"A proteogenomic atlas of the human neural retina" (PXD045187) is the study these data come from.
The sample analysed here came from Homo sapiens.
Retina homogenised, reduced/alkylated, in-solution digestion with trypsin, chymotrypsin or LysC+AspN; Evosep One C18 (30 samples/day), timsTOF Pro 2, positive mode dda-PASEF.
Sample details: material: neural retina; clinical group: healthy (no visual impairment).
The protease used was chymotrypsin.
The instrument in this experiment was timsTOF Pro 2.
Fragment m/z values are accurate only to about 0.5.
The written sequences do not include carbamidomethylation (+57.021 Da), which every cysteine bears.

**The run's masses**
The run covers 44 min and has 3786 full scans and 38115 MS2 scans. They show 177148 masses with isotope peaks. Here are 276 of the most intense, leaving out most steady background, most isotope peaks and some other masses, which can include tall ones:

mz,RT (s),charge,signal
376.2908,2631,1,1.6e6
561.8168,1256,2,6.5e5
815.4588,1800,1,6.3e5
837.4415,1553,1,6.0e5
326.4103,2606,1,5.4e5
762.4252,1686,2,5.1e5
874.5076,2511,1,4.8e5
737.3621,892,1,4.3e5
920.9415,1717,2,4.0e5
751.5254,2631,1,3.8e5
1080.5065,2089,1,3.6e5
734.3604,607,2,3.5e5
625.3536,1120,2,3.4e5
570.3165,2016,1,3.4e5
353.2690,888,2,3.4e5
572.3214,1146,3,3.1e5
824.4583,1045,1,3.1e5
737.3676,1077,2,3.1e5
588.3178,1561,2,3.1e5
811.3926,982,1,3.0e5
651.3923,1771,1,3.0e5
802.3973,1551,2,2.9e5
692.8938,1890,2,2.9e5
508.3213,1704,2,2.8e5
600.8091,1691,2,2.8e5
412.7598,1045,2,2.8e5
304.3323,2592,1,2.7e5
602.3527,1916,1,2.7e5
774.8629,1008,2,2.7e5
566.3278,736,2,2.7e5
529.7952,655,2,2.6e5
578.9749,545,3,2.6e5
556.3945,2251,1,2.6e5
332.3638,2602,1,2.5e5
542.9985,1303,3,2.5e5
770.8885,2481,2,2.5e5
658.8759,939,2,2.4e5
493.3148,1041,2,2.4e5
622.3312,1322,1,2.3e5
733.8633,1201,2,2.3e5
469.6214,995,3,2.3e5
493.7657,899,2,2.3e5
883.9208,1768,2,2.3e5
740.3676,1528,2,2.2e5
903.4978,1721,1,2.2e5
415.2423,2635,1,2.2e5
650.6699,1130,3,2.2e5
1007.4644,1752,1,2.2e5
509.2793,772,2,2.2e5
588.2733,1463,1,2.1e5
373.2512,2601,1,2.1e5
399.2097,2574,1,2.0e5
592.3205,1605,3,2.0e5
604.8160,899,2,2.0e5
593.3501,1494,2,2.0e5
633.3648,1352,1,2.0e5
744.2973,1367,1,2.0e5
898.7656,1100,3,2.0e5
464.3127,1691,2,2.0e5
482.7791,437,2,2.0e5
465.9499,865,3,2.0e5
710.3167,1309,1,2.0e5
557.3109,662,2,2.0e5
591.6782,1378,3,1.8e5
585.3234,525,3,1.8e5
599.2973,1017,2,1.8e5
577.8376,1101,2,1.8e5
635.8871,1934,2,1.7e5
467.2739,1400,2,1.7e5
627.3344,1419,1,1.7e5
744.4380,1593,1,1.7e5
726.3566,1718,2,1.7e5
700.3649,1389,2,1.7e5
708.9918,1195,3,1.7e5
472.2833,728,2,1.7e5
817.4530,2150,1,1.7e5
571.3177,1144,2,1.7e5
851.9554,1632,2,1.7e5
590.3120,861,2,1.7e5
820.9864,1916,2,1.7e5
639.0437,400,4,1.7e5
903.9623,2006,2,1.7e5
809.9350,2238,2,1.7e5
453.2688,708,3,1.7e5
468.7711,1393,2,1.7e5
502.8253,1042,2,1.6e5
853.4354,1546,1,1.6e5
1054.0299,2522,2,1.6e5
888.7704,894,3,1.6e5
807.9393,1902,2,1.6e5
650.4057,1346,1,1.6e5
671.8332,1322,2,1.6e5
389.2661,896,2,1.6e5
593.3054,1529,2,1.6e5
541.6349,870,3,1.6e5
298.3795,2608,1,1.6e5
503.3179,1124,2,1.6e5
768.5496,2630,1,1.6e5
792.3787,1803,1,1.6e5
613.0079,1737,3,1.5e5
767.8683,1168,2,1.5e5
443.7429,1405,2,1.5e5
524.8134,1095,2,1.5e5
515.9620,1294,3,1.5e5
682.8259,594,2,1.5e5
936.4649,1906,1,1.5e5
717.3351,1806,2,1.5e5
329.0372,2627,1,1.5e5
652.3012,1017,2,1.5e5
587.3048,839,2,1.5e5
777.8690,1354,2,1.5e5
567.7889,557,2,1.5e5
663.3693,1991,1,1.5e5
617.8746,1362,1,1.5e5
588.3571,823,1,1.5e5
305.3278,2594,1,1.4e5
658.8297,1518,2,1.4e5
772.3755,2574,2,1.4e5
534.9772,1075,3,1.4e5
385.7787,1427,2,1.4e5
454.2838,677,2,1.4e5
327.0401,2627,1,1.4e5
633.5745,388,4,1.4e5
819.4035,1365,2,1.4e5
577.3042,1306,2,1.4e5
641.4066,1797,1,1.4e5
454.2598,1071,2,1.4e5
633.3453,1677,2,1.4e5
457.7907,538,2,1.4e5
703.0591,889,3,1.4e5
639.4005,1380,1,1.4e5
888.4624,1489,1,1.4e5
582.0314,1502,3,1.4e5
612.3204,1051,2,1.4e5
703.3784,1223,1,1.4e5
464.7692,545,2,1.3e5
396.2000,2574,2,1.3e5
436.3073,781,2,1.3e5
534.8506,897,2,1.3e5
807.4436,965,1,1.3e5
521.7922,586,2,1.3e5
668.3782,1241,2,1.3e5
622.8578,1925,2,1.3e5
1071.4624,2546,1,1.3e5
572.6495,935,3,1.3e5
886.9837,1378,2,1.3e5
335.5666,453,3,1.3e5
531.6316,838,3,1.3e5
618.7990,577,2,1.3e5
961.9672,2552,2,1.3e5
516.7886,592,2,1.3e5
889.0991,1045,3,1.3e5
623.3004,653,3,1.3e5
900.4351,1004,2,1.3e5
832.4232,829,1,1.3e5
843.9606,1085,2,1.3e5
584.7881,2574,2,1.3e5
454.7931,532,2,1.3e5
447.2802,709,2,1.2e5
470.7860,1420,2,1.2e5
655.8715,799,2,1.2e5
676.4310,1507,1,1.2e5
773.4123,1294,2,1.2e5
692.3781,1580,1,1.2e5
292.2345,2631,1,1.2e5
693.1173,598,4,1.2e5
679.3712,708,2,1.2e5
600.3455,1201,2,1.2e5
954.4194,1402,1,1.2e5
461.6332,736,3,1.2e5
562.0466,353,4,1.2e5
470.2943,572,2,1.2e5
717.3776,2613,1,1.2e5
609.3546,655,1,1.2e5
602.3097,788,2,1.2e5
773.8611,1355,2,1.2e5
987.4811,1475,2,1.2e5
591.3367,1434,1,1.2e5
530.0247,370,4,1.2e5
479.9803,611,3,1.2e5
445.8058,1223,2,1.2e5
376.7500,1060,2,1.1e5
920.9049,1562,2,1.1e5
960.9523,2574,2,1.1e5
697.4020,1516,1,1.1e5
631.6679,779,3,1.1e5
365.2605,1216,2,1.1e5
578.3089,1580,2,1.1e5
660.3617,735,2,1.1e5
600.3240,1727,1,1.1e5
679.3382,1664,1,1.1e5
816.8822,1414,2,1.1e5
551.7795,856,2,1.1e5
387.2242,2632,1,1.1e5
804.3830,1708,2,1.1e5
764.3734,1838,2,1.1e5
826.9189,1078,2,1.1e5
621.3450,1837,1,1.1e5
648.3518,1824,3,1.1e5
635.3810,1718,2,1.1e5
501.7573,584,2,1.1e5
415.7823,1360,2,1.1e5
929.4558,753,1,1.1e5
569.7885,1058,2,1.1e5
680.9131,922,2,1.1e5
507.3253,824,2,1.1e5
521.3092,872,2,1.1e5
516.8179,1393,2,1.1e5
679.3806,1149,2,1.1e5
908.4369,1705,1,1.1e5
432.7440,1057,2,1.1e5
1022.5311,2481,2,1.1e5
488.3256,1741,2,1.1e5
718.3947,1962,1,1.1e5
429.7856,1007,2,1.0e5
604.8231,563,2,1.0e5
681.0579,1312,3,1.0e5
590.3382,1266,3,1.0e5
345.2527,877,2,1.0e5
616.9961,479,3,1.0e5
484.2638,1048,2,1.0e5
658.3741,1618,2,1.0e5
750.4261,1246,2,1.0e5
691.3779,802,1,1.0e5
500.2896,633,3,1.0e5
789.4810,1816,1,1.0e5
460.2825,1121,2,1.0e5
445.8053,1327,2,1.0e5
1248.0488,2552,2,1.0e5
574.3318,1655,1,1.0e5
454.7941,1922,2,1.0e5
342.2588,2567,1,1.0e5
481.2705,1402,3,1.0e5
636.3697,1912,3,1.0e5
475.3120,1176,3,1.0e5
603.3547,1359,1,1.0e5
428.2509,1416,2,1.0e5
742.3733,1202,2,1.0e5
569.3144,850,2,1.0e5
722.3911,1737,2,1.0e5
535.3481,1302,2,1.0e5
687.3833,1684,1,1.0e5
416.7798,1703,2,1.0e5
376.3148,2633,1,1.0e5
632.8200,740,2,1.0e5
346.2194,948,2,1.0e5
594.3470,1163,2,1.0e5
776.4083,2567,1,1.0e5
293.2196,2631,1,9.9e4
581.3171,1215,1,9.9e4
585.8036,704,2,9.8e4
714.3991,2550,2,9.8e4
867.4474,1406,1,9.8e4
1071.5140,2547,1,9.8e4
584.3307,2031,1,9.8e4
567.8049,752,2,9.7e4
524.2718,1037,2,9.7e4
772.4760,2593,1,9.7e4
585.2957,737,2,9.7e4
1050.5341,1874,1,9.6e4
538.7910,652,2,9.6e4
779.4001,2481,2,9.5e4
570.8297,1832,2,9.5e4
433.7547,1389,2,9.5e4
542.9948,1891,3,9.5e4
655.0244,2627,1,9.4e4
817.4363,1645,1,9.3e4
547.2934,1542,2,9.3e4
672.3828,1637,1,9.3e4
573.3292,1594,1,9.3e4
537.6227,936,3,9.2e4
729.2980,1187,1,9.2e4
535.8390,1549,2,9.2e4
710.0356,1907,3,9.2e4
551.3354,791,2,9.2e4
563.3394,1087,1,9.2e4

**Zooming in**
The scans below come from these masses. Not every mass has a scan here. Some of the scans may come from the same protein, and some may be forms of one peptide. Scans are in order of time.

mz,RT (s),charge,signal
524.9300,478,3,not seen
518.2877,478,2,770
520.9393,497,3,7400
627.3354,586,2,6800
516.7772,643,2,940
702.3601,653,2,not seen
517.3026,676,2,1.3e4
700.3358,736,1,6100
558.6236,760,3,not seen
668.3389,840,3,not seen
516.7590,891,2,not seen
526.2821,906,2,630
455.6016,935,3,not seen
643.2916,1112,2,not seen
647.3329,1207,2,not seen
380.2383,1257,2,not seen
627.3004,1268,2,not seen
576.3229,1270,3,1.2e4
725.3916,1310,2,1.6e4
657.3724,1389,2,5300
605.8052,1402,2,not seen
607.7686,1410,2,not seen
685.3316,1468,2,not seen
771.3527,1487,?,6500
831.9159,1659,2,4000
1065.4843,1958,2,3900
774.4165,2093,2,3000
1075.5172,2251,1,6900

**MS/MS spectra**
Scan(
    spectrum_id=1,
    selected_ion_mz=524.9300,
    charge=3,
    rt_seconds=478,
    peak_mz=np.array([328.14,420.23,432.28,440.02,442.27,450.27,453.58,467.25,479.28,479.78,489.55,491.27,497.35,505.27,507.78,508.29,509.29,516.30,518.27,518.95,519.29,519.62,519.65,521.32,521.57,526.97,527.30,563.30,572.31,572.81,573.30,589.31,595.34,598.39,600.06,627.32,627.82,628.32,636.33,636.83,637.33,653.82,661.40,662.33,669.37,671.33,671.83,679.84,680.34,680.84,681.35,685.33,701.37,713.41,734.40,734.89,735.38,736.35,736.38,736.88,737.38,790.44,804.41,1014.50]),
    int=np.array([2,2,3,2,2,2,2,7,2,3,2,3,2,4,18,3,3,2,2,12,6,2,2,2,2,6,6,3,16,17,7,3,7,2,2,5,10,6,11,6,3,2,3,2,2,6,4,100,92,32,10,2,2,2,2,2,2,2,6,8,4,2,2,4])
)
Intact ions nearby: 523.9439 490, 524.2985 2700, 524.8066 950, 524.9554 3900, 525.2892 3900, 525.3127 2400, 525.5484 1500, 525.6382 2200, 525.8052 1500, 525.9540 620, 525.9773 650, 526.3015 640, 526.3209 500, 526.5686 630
Best match: TLSQEGGPAHKREY
Chance of being right: 99%
Not ruled out: n/a
What each peak is:
679.84 → y12^2
507.78 → y9^2
572.31 → y10^2
518.95 → precursor-H2O^3
636.33 → y11^2
467.25 → y3
595.34 → y4
736.38 → y13^2
1014.50 → y9
598.39 → b6-H2O

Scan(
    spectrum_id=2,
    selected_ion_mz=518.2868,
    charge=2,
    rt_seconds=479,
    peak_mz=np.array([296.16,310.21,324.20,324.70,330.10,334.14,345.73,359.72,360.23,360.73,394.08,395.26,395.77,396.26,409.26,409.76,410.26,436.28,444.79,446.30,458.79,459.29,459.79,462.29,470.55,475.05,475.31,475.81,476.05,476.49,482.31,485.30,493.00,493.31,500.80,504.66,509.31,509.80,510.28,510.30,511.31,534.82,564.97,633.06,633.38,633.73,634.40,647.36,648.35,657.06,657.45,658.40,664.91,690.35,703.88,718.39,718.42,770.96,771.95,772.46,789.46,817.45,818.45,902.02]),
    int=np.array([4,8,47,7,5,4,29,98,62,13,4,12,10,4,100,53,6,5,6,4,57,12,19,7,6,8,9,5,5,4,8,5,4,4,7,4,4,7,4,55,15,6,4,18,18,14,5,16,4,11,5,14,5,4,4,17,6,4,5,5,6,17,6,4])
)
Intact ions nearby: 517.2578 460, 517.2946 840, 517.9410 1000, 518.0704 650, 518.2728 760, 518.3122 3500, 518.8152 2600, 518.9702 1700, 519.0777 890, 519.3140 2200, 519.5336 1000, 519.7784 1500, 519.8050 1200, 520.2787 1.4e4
Best match: ARAPNHAVVT
Chance of being right: 99%
Not ruled out: n/a
What each peak is:
409.26 → b8^2
359.72 → b7^2
458.79 → b9^2
510.30 → b5
324.20 → b6^2
718.39 → b7
817.45 → b8
647.36 → b6
511.31 → b5+i
395.77 → y8-H2O^2
482.31 → a5
818.45 → b8+i
789.46 → a8
648.35 → b6+i
690.35 → a7
493.31 → b5-NH3

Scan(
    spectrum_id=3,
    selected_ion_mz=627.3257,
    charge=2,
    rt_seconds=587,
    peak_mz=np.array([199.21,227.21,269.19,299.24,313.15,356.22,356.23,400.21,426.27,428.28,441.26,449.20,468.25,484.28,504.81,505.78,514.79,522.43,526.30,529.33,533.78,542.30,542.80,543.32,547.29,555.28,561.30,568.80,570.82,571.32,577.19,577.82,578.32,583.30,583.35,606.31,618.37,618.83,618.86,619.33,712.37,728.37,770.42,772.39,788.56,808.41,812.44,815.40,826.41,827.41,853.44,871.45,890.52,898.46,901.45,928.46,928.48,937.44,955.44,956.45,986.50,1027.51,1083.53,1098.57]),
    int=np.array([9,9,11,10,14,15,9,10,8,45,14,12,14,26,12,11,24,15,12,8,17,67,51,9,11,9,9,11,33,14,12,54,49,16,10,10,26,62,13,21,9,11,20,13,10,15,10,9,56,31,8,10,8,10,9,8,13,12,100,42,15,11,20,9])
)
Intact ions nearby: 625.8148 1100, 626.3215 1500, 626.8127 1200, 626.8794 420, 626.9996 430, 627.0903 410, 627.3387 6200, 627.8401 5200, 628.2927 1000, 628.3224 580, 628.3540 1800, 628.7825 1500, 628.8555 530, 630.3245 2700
Best match: VAKENEVQSLH
Chance of being right: 99%
Not ruled out: n/a
What each peak is:
955.44 → y8
542.30 → b5
826.41 → y7
577.82 → y10^2
428.28 → b4
956.45 → y8+i
827.41 → y7+i
484.28 → y4
618.37 → precursor-H2O^2
1083.53 → y9
770.42 → b7
583.30 → y5
356.22 → y3
808.41 → y7-H2O
937.44 → y8-H2O
269.19 → y2
400.21 → a4
898.46 → b8
299.24 → b3
712.37 → y6
1098.57 → b10

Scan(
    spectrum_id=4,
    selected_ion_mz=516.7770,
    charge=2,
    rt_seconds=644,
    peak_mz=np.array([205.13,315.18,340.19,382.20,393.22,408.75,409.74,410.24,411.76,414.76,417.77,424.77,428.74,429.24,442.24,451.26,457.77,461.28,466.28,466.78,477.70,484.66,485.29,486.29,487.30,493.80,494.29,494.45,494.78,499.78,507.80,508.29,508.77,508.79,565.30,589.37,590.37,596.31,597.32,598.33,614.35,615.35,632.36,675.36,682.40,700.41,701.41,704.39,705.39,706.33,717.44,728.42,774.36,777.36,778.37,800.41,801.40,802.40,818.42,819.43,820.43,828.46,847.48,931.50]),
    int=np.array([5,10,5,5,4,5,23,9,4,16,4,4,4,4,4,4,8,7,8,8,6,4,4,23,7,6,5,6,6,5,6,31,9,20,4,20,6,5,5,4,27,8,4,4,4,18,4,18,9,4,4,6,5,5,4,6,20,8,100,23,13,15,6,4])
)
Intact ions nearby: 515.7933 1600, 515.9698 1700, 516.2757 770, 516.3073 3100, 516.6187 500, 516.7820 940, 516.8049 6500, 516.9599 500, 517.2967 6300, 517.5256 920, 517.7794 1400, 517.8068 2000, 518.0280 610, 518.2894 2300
Best match: TLNDKKQW
Chance of being right: 99%
Not ruled out: n/a
What each peak is:
818.42 → y6
819.43 → y6+i
409.74 → y6^2
801.40 → y6-NH3
589.37 → y4
704.39 → y5
700.41 → b6
414.76 → b7^2
828.46 → b7
315.18 → y2-H2O
705.39 → y5+i
466.28 → y7^2
802.40 → y6-NH3+i
461.28 → y3
590.37 → y4+i
205.13 → y1
682.40 → b6-H2O
701.41 → b6+i
931.50 → y7

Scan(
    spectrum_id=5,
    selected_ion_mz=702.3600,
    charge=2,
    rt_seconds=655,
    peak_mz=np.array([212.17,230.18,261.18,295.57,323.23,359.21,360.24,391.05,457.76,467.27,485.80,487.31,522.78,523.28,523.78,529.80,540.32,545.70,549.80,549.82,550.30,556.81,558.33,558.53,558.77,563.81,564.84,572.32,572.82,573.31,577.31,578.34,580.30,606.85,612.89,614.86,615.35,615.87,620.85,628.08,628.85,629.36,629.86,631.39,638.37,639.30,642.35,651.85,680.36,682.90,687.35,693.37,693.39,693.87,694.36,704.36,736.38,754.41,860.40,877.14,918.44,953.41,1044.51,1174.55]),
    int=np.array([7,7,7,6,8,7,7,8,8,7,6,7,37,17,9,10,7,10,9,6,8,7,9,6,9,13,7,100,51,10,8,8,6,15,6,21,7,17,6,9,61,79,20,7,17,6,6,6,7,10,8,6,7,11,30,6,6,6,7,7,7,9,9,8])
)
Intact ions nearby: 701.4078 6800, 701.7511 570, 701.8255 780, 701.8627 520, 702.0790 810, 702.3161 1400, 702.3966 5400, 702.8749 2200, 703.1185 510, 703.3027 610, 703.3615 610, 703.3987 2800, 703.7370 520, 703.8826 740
Best match: TKEKEHYQVLE
Chance of being right: 99%
Not ruled out: n/a
What each peak is:
572.32 → b9^2
628.85 → b10^2
522.78 → b8^2
1044.51 → b8
1174.55 → y9
261.18 → y2
359.21 → b3
230.18 → b2
693.39 → precursor-H2O^2
487.31 → b4
212.17 → b2-H2O
736.38 → b6-NH3
651.85 → y10^2

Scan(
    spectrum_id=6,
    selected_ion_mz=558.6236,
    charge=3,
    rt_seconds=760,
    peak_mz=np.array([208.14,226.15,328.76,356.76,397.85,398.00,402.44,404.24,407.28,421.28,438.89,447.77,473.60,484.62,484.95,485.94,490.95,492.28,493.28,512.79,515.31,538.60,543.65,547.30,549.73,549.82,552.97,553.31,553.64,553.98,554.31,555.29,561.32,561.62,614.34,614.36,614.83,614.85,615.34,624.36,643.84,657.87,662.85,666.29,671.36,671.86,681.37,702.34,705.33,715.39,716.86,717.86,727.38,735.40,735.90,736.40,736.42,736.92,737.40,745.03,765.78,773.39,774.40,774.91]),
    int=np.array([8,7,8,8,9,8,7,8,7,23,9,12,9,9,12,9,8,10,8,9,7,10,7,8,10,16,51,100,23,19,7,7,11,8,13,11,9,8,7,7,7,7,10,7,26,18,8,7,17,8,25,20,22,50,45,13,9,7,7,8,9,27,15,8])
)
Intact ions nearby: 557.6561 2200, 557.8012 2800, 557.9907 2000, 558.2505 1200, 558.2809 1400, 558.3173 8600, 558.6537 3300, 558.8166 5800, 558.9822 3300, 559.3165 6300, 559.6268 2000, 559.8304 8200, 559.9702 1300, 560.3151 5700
Best match: KLQRSVEQEENKW
Chance of being right: 99%
Not ruled out: n/a
What each peak is:
552.97 → precursor-H2O^3
735.40 → b12^2
773.39 → y12^2
671.36 → b11^2
716.86 → y11^2
421.28 → b7^2
705.33 → y5
549.82 → b9^2
614.34 → b10^2
356.76 → b6^2

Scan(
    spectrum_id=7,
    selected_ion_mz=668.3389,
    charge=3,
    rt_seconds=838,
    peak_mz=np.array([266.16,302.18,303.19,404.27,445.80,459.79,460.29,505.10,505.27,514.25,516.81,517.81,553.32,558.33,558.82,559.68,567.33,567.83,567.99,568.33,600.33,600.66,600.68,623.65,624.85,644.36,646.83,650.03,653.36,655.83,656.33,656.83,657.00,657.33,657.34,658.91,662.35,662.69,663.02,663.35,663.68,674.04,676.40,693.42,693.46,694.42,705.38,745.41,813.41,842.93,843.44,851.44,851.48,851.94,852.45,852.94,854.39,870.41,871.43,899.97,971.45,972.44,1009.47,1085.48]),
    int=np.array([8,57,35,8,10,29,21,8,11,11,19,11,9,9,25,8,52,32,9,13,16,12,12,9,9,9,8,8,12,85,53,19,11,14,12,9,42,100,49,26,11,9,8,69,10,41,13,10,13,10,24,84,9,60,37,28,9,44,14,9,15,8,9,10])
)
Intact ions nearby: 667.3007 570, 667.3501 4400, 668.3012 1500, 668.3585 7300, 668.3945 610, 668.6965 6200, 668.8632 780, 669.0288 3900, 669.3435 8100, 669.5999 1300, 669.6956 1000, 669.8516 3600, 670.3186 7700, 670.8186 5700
Best match: VKHQTVPQNTGGKNPDPW
Chance of being right: 99%
Not ruled out: n/a
What each peak is:
662.69 → precursor-H2O^3
655.83 → y12^2
851.44 → b16^2
693.42 → b6
302.18 → y2
567.33 → b10^2
870.41 → y8
516.81 → b9^2
971.45 → y9
871.43 → y8+i
813.41 → y7
705.38 → y13^2
514.25 → y4
745.41 → b14^2
1085.48 → y10
899.97 → b17^2
676.40 → b6-NH3
972.44 → y9+i

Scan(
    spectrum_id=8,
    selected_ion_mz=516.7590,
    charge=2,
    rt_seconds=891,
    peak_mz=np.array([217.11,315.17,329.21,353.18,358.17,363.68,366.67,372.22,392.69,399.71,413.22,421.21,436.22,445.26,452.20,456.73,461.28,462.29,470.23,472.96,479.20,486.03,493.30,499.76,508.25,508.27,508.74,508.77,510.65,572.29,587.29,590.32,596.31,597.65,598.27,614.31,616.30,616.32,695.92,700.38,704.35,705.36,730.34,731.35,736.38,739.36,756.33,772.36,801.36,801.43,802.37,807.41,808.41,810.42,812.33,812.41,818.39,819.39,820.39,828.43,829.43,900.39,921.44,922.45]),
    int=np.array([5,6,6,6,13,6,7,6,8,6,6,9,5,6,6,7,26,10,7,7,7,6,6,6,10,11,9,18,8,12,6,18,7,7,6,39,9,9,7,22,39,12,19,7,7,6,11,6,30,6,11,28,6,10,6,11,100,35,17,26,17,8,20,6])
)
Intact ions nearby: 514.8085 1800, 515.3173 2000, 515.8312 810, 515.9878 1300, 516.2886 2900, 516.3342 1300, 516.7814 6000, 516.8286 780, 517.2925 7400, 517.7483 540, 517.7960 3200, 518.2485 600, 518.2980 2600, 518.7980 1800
Best match: TLNNEKQW
Chance of being right: 99%
Not ruled out: n/a
What each peak is:
818.39 → y6
704.35 → y5
819.39 → y6+i
801.36 → y6-NH3
461.28 → y3
828.43 → b7
700.38 → b6
590.32 → y4
829.43 → b7+i
705.36 → y5+i
572.29 → b5
462.29 → y3+i
810.42 → b7-H2O
329.21 → b3
315.17 → y2-H2O

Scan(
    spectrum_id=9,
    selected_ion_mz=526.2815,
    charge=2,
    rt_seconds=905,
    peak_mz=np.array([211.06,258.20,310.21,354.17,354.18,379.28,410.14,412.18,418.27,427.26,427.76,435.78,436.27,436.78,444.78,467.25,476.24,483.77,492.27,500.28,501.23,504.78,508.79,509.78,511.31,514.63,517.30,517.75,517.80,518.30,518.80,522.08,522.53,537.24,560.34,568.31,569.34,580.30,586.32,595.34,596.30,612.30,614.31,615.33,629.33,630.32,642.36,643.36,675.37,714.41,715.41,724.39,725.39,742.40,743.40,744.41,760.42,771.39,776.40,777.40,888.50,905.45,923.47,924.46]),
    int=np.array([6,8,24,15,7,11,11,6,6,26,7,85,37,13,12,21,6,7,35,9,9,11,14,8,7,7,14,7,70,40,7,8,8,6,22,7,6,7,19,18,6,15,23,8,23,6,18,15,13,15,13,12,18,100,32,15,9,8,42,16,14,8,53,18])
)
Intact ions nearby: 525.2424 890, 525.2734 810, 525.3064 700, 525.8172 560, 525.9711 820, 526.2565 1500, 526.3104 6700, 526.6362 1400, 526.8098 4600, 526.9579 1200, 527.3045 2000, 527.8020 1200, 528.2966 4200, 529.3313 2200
Best match: KFTDHLKY
Chance of being right: 99%
Not ruled out: n/a
What each peak is:
742.40 → b6
435.78 → b7^2
923.47 → y7
776.40 → y6
492.27 → b4
743.40 → b6+i
310.21 → y2
629.33 → b5
560.34 → y4
924.46 → y7+i
725.39 → b6-NH3
777.40 → y6+i
612.30 → b5-NH3
714.41 → a6
517.30 → precursor-H2O^2
675.37 → y5
724.39 → b6-H2O
905.45 → y7-H2O
258.20 → b2-H2O
630.32 → b5+i

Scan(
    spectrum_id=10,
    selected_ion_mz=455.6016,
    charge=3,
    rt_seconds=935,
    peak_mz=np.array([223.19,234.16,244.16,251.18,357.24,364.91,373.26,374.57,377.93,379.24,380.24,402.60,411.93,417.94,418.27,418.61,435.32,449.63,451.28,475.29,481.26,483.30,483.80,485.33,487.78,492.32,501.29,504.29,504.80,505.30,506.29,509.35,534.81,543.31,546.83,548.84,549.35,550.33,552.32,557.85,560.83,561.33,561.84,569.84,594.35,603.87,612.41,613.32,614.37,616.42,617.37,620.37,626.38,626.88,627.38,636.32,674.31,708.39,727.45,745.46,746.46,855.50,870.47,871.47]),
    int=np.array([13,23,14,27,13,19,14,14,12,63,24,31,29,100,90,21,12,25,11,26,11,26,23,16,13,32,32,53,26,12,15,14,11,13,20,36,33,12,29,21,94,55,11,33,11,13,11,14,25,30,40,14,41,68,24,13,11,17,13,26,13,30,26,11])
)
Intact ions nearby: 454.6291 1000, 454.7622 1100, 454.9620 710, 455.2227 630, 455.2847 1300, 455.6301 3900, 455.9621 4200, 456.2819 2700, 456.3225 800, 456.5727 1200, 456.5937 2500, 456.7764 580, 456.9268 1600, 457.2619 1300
Best match: IHQLQEKDKLL
Chance of being right: 99%
Not ruled out: n/a
What each peak is:
417.94 → y10^3
560.83 → b9^2
379.24 → b3
626.38 → y10^2
617.37 → b10^2
492.32 → b4
616.42 → y5
251.18 → b2
745.46 → y6
475.29 → b4-NH3
449.63 → precursor-H2O^3
557.85 → y9^2
620.37 → b5
373.26 → y3
746.46 → y6+i
223.19 → a2

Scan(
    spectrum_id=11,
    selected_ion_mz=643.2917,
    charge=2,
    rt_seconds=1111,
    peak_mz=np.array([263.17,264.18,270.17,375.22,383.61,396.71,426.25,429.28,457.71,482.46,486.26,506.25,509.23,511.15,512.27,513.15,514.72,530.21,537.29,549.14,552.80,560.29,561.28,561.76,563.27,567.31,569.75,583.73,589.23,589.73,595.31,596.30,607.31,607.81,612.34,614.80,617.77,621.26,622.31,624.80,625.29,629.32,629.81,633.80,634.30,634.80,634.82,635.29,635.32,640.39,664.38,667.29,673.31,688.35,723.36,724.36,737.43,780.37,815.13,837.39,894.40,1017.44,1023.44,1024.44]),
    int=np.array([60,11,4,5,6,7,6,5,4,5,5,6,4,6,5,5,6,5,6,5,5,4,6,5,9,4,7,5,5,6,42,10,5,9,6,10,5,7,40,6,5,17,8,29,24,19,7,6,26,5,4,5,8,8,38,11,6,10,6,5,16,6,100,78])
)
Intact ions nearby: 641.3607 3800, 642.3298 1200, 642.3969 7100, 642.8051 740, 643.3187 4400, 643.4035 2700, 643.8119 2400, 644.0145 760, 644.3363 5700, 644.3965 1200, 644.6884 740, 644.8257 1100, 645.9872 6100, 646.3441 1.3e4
Best match: THENIQGGGEPF
Chance of being right: 99%
Not ruled out: n/a
What each peak is:
1023.44 → b10
1024.44 → b10+i
263.17 → y2
595.31 → b5
723.36 → b6
634.30 → precursor-H2O^2
894.40 → b9
724.36 → b6+i
596.30 → b5+i
780.37 → b7
563.27 → y6
673.31 → y7-H2O
506.25 → y5
837.39 → b8
567.31 → a5

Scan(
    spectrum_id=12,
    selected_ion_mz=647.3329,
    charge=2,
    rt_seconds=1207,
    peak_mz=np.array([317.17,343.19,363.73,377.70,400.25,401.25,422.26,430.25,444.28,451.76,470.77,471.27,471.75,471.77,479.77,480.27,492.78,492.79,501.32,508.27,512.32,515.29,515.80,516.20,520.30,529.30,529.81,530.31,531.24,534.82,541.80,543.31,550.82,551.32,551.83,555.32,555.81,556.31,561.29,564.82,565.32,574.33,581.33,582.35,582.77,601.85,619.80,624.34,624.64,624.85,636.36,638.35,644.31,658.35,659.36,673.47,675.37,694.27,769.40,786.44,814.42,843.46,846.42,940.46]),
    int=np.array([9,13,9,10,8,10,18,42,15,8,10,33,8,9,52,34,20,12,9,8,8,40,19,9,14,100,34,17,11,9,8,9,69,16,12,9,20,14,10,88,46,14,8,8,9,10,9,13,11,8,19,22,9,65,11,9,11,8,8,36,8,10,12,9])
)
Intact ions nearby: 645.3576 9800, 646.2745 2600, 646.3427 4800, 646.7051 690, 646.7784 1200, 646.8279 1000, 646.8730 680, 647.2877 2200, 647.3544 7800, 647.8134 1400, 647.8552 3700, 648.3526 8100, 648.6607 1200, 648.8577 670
Best match: RCLVEKGDVAF
Chance of being right: 98%
Not ruled out: n/a
What each peak is:
529.30 → b4
564.82 → b10^2
658.35 → b5
479.77 → b8^2
430.25 → b3
786.44 → b6
638.35 → precursor-H2O^2
636.36 → y6
846.42 → y8-H2O
659.36 → b5+i
843.46 → b7
940.46 → b8-H2O
501.32 → a4
317.17 → b2
508.27 → y5
512.32 → b4-NH3
769.40 → b6-NH3

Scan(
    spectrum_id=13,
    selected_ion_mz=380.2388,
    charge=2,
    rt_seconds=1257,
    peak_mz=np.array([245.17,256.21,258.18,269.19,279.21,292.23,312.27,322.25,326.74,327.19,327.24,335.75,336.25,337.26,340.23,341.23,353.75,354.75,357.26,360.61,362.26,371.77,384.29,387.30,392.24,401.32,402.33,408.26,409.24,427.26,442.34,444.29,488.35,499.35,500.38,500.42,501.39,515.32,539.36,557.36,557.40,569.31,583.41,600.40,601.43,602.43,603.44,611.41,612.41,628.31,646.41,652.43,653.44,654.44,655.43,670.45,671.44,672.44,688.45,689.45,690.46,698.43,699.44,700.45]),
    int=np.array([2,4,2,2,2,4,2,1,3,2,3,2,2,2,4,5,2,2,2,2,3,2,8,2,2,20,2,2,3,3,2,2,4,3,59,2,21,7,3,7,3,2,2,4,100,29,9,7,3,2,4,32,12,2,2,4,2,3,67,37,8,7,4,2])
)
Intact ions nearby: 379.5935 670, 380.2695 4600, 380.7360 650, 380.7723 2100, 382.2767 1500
Best match: ASTVRIL
Chance of being right: 99%
Not ruled out: n/a
What each peak is:
601.43 → y5
688.45 → y6
500.38 → y4
689.45 → y6+i
602.43 → y5+i
401.32 → y3
384.29 → y3-NH3
611.41 → b6-NH3
515.32 → b5
341.23 → b4-H2O
670.45 → y6-H2O
600.40 → a6
612.41 → b6-NH3+i
583.41 → y5-H2O
402.33 → y3+i

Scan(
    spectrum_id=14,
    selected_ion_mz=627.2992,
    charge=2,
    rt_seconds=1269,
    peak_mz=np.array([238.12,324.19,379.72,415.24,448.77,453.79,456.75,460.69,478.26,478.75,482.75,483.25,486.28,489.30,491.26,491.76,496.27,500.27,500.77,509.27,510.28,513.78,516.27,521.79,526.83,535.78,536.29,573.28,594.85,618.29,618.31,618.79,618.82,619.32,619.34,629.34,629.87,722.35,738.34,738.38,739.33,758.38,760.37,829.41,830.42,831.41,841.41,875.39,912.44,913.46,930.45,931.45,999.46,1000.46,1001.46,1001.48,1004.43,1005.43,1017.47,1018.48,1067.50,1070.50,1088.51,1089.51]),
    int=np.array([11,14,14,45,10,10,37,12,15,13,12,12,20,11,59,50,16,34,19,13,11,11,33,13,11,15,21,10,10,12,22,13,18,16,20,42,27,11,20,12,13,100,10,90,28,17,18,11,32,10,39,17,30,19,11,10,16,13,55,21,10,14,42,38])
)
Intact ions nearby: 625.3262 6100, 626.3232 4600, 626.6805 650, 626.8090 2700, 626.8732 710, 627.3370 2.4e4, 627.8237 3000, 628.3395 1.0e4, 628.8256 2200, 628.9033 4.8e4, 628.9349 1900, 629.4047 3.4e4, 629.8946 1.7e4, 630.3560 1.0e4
Best match: KNSGELEATSAF
Chance of being right: 99%
Not ruled out: n/a
What each peak is:
758.38 → b7
829.41 → b8
1017.47 → b10
415.24 → b8^2
629.34 → b6
1088.51 → b11
930.45 → b9
516.27 → b5
912.44 → b9-H2O
999.46 → b10-H2O
830.42 → b8+i
618.31 → precursor-H2O^2
1018.48 → b10+i
738.34 → y7
931.45 → b9+i
496.27 → y5
478.26 → y5-H2O
1070.50 → b11-H2O
324.19 → y3

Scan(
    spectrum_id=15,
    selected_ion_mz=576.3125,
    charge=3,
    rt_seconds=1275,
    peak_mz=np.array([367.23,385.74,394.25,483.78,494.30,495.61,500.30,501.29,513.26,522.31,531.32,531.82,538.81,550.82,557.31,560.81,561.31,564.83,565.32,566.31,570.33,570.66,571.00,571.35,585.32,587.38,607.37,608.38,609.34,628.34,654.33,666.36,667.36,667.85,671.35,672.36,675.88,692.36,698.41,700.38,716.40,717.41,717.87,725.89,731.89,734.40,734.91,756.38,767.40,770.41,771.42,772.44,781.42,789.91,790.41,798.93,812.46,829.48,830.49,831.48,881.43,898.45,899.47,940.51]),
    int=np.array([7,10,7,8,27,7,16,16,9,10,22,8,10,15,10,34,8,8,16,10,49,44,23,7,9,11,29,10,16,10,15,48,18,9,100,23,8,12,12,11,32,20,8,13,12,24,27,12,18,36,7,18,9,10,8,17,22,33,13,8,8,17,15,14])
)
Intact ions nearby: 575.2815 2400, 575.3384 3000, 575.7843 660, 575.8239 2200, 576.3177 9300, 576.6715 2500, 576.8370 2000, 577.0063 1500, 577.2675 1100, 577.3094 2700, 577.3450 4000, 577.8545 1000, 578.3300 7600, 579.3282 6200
Best match: KEEIGNVQLEKAQQL
Chance of being right: 99%
Not ruled out: n/a
What each peak is:
671.35 → b6
770.41 → b7
829.48 → y7
716.40 → y6
734.40 → b13^2
672.36 → b6+i
571.00 → b10^2
898.45 → b8
500.30 → b4
654.33 → b6-NH3
830.49 → y7+i
698.41 → y6-H2O
587.38 → y5
557.31 → b5
385.74 → b7^2
881.43 → b8-NH3
771.42 → b7+i

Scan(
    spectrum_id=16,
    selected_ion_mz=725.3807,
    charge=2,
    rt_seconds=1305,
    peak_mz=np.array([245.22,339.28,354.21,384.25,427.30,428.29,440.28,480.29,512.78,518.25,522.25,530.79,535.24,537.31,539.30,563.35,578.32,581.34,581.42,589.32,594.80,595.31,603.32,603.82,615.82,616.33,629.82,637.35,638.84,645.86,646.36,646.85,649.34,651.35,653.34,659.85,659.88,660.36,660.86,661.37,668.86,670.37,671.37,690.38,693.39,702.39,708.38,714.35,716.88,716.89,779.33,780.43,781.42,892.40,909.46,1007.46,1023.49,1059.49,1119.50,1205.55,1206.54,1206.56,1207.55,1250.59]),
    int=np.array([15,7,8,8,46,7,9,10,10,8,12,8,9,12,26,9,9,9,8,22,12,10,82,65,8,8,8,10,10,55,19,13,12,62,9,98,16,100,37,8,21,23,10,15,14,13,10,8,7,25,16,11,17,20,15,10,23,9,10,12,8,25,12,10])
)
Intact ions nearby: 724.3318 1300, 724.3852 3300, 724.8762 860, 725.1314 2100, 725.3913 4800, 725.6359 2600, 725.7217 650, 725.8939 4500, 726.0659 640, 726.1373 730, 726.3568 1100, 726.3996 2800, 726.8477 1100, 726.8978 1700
Best match: AKNLNEKDYELL
Chance of being right: 99%
Not ruled out: n/a
What each peak is:
659.85 → b11^2
603.32 → b10^2
427.30 → b4
1023.49 → y8
670.37 → b6
892.40 → y7-NH3
781.42 → b7-NH3
245.22 → y2
909.46 → y7
537.31 → y4
1205.55 → b10
780.43 → y6 or b7-H2O
671.37 → b6+i
1250.59 → y10
653.34 → b6-NH3
1059.49 → b9-NH3
1206.54 → b10+i
428.29 → b4+i

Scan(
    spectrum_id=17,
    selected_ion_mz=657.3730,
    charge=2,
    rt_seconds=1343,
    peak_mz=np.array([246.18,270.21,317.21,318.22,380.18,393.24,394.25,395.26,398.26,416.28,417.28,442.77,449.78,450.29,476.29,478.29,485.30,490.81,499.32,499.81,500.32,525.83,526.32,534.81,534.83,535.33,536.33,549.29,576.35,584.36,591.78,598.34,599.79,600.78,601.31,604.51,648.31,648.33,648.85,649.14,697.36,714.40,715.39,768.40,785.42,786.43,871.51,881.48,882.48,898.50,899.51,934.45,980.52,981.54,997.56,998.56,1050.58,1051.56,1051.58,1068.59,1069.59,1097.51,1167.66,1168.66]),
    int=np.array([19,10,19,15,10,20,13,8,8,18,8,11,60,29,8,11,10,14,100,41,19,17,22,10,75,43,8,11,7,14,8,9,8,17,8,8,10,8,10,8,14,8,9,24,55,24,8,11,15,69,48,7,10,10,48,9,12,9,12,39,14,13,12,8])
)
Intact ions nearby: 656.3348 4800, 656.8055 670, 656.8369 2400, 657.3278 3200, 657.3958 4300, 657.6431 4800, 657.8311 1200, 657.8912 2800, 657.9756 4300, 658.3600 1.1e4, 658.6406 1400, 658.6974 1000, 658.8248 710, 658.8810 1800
Best match: QTKINEAIVAVQ
Chance of being right: 99%
Not ruled out: n/a
What each peak is:
499.32 → b9^2
534.83 → b10^2
898.50 → b8
449.78 → b8^2
785.42 → b7
997.56 → b9
899.51 → b8+i
1068.59 → b10
786.43 → b7+i
768.40 → b7-NH3
317.21 → y3
246.18 → y2
416.28 → y4
584.36 → b11^2 or y11-H2O^2
1069.59 → b10+i
697.36 → b6-NH3
1167.66 → b11
1051.58 → b10-NH3
1050.58 → b10-H2O
881.48 → b8-NH3
648.31 → precursor-H2O^2
980.52 → b9-NH3
998.56 → b9+i
398.26 → y4-H2O
714.40 → b6

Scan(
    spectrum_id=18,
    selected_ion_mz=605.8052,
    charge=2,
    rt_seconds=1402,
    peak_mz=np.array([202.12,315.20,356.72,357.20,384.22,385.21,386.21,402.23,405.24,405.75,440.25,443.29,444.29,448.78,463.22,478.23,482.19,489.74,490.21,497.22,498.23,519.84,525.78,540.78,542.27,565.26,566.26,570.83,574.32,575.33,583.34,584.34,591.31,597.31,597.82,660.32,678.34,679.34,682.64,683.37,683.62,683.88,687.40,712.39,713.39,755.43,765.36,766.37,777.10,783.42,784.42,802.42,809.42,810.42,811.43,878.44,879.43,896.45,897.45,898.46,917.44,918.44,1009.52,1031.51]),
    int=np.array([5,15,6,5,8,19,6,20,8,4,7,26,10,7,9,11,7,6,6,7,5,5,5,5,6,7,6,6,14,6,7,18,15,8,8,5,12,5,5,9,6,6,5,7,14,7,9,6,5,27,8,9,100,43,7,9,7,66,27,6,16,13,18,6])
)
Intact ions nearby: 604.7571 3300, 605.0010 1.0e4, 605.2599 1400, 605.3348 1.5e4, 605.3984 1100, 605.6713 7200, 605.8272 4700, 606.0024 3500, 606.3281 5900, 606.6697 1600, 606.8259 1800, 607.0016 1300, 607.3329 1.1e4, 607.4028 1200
Best match: SNISPENHISL
Chance of being right: 99%
Not ruled out: n/a
What each peak is:
809.42 → y7
896.45 → y8
810.42 → y7+i
897.45 → y8+i
402.23 → b4
385.21 → b4-NH3
1009.52 → y9
315.20 → b3
878.44 → y8-H2O
384.22 → b4-H2O
405.24 → y7^2
583.34 → y5
565.26 → y5-H2O
448.78 → y8^2
712.39 → y6
482.19 → b5-NH3
386.21 → b4-NH3+i
356.72 → y6^2
202.12 → b2

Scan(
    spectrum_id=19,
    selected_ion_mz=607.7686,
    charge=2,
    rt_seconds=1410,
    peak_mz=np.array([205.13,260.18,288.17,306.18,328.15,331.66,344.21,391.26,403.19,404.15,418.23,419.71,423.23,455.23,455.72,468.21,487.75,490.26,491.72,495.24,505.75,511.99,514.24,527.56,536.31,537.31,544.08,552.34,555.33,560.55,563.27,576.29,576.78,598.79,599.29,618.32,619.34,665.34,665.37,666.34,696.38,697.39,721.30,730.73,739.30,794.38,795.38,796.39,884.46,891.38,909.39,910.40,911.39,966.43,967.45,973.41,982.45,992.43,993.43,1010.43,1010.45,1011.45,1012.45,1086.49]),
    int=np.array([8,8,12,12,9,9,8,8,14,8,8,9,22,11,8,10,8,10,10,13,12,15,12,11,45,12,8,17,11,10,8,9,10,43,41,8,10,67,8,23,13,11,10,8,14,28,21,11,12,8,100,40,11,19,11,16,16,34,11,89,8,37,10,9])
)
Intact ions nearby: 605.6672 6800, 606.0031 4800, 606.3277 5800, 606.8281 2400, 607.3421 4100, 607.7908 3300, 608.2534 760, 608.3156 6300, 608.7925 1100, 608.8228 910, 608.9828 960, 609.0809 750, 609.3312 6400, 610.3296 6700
Best match: AVHDLEEDTW
Chance of being right: 99%
Not ruled out: n/a
What each peak is:
909.39 → b8
1010.43 → b9
665.34 → b6
536.31 → b5
598.79 → precursor-H2O^2
910.40 → b8+i
992.43 → b9-H2O
794.38 → b7
423.23 → b4
982.45 → a9
403.19 → y3-H2O
306.18 → y2
537.31 → b5+i
288.17 → y2-H2O
993.43 → b9-H2O+i
205.13 → y1
891.38 → b8-H2O

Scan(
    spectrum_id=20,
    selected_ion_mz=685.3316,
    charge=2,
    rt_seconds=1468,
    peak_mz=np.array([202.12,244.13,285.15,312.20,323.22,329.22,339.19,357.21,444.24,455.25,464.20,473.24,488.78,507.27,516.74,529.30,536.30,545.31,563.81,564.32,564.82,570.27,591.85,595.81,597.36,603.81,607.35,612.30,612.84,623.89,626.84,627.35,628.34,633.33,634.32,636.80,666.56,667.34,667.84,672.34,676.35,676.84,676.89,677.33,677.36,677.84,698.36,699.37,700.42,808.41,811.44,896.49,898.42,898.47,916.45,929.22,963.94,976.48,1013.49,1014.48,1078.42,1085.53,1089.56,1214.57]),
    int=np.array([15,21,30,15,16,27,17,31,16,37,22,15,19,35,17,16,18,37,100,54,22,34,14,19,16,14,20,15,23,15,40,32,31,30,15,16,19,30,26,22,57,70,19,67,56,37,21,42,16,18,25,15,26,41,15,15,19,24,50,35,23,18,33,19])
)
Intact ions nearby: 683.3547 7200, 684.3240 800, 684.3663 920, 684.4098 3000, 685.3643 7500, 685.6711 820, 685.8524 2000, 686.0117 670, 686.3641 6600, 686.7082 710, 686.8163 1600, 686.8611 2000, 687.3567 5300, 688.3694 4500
Best match: NELDSLKDAVEH
Chance of being right: 99%
Not ruled out: n/a
What each peak is:
563.81 → y10^2
676.35 → precursor-H2O^2
1013.49 → y9
898.47 → y8
455.25 → y4
1014.48 → y9+i
507.27 → y9^2
570.27 → y5
357.21 → b3
285.15 → y2
329.22 → a3
811.44 → y7
672.34 → b6
244.13 → b2
698.36 → y6
1214.57 → b11
1085.53 → b10
339.19 → b3-H2O
444.24 → a4

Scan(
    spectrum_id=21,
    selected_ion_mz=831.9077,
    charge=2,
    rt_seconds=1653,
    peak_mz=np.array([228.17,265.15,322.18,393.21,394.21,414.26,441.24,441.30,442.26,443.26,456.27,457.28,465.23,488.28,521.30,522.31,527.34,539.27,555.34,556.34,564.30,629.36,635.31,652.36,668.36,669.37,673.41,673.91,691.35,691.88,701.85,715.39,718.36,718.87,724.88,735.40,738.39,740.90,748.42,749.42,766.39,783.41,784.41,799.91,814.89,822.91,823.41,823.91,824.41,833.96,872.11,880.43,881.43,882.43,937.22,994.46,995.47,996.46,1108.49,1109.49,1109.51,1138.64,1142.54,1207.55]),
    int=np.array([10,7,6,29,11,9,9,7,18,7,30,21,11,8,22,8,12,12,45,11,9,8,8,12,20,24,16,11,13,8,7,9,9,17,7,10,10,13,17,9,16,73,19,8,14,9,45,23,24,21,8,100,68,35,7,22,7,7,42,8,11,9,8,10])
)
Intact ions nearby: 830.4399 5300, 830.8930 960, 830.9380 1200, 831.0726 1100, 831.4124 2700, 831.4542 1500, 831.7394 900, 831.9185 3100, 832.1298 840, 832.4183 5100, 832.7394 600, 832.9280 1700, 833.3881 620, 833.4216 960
Best match: INLDVNNPDFKAGVM[Oxidation]
Chance of being right: 99%
Not ruled out: n/a
What each peak is:
880.43 → y8
783.41 → y7
881.43 → y8+i
555.34 → b5
1108.49 → y10
456.27 → b4
393.21 → y4
669.37 → b6
521.30 → y5
994.46 → y9
668.36 → y6
784.41 → y7+i
766.39 → b7-NH3 or y7-NH3
527.34 → a5
652.36 → b6-NH3
556.34 → b5+i
394.21 → y4+i
1207.55 → y11
228.17 → b2
718.36 → y13^2
822.91 → precursor-H2O^2
1109.49 → y10+i
1142.54 → b10
522.31 → y5+i
995.47 → b9
265.15 → y2
322.18 → y3

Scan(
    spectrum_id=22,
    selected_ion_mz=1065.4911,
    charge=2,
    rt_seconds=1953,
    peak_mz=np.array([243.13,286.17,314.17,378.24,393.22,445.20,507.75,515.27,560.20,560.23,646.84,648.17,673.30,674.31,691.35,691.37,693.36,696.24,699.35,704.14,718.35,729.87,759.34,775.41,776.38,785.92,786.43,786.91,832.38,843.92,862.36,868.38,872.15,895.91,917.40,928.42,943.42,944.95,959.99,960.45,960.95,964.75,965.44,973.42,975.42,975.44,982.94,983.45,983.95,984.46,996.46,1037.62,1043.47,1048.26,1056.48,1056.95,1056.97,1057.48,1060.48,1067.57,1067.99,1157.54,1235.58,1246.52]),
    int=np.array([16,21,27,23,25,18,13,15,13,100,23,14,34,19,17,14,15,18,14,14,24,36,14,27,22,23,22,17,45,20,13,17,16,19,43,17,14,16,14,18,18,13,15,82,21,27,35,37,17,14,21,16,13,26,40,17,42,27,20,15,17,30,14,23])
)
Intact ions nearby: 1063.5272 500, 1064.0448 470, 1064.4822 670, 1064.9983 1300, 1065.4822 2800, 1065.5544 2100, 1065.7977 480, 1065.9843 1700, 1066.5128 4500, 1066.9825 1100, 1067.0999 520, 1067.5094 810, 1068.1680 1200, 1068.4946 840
Best match: [Acetyl]-AEAMDLGKDPNGPTHSSTLF
Chance of being right: 99%
Not ruled out: n/a
What each peak is:
560.23 → b5
973.42 → b9
832.38 → b16^2
1056.97 → precursor-H2O^2
983.45 → b19^2
673.30 → b6
1157.54 → y11
314.17 → b3
785.92 → y15^2
286.17 → a3
1060.48 → y10
674.31 → b6+i
445.20 → b4
928.42 → y9-H2O
691.35 → y6
243.13 → b2
1043.47 → y10-NH3

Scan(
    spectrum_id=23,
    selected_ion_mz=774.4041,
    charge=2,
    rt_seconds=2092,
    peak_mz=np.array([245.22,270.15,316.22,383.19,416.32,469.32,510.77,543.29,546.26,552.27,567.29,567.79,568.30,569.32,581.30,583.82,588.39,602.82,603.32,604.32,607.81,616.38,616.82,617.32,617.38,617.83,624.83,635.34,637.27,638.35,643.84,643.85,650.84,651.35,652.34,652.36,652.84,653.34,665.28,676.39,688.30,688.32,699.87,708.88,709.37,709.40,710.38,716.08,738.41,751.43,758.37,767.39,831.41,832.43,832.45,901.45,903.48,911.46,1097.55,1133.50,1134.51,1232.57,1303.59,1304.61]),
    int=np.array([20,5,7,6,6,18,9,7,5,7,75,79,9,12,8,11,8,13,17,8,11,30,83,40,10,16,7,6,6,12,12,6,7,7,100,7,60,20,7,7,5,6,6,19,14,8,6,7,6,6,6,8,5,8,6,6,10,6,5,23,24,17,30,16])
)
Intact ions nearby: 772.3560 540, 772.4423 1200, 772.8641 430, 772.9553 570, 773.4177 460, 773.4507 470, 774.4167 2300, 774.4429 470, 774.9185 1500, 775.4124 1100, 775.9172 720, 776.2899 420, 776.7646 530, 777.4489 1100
Best match: AGRIAFTDADDVAIL
Chance of being right: 99%
Not ruled out: n/a
What each peak is:
652.34 → b13^2
616.82 → b12^2
567.29 → b11^2
616.38 → b6
1303.59 → b13
1133.50 → b11
245.22 → y2
708.88 → b14^2
469.32 → b5
1232.57 → b12
1304.61 → b13+i
903.48 → b9
832.43 → b8
588.39 → a6
316.22 → y3
831.41 → y8

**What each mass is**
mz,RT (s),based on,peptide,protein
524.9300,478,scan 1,TLSQEGGPAHKREY,PRKRA
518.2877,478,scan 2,ARAPNHAVVT,TF
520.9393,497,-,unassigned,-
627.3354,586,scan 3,VAKENEVQSLH,KTN1
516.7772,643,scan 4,TLNDKKQW,HP (or a close relative)
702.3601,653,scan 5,TKEKEHYQVLE,KTN1
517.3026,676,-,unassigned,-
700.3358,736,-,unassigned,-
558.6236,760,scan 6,KLQRSVEQEENKW,KTN1
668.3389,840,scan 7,VKHQTVPQNTGGKNPDPW,TF
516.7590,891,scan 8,TLNNEKQW,HP
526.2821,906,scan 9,KFTDHLKY,HP
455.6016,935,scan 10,IHQLQEKDKLL,KTN1
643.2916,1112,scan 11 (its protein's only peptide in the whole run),THENIQGGGEPF,SORBS2 (rests on one peptide)
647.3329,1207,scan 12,RCLVEKGDVAF,TF
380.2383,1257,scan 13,ASTVRIL,COX5A
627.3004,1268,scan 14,KNSGELEATSAF,TERF2IP
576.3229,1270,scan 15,KEEIGNVQLEKAQQL,KTN1
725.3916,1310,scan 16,AKNLNEKDYELL,TF
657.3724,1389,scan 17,QTKINEAIVAVQ,RTRAF
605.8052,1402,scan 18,SNISPENHISL,PRKRA
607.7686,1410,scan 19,AVHDLEEDTW,HP (or a close relative)
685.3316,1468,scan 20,NELDSLKDAVEH,KTN1
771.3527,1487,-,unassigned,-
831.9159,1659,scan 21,INLDVNNPDFKAGVM[Oxidation],RTRAF
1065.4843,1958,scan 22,[Acetyl]-AEAMDLGKDPNGPTHSSTLF,TERF2IP
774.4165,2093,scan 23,AGRIAFTDADDVAIL,TERF2IP
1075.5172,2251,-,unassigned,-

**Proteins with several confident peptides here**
- Scans 1 and 18: 2 peptides of Interferon-inducible double-stranded RNA-dependent protein kinase activator A (PRKRA, O75569). These scans cover residues 146-159 and 193-203 of its 313 residues.
- Scans 2, 7, 12 and 16: 4 peptides of Serotransferrin (TF, P02787). These scans cover residues 541-581 and 599-608 of its 698 residues.
- Scans 3, 5, 6, 10, 15 and 20: 6 peptides of Kinectin (KTN1, Q86UP2). These scans cover residues 331-341, 523-533, 842-856, 1013-1024, 1152-1164 and 1347-1357 of its 1357 residues.
- Scans 4, 8, 9 and 19: 4 peptides of Haptoglobin (HP, P00738). These scans cover residues 67-74, 126-133, 291-298 and 360-369 of its 406 residues. 2 of the peptides could also come from a close relative.
- Scans 14, 22 and 23: 3 peptides of Telomeric repeat-binding factor 2-interacting protein 1 (TERF2IP, Q9NYB0). These scans cover residues 2-21, 131-145 and 338-349 of its 399 residues.
- Scans 17 and 21: 2 peptides of RNA transcription, translation and transport factor protein (RTRAF, Q9Y224). These scans cover residues 121-135 and 216-227 of its 244 residues.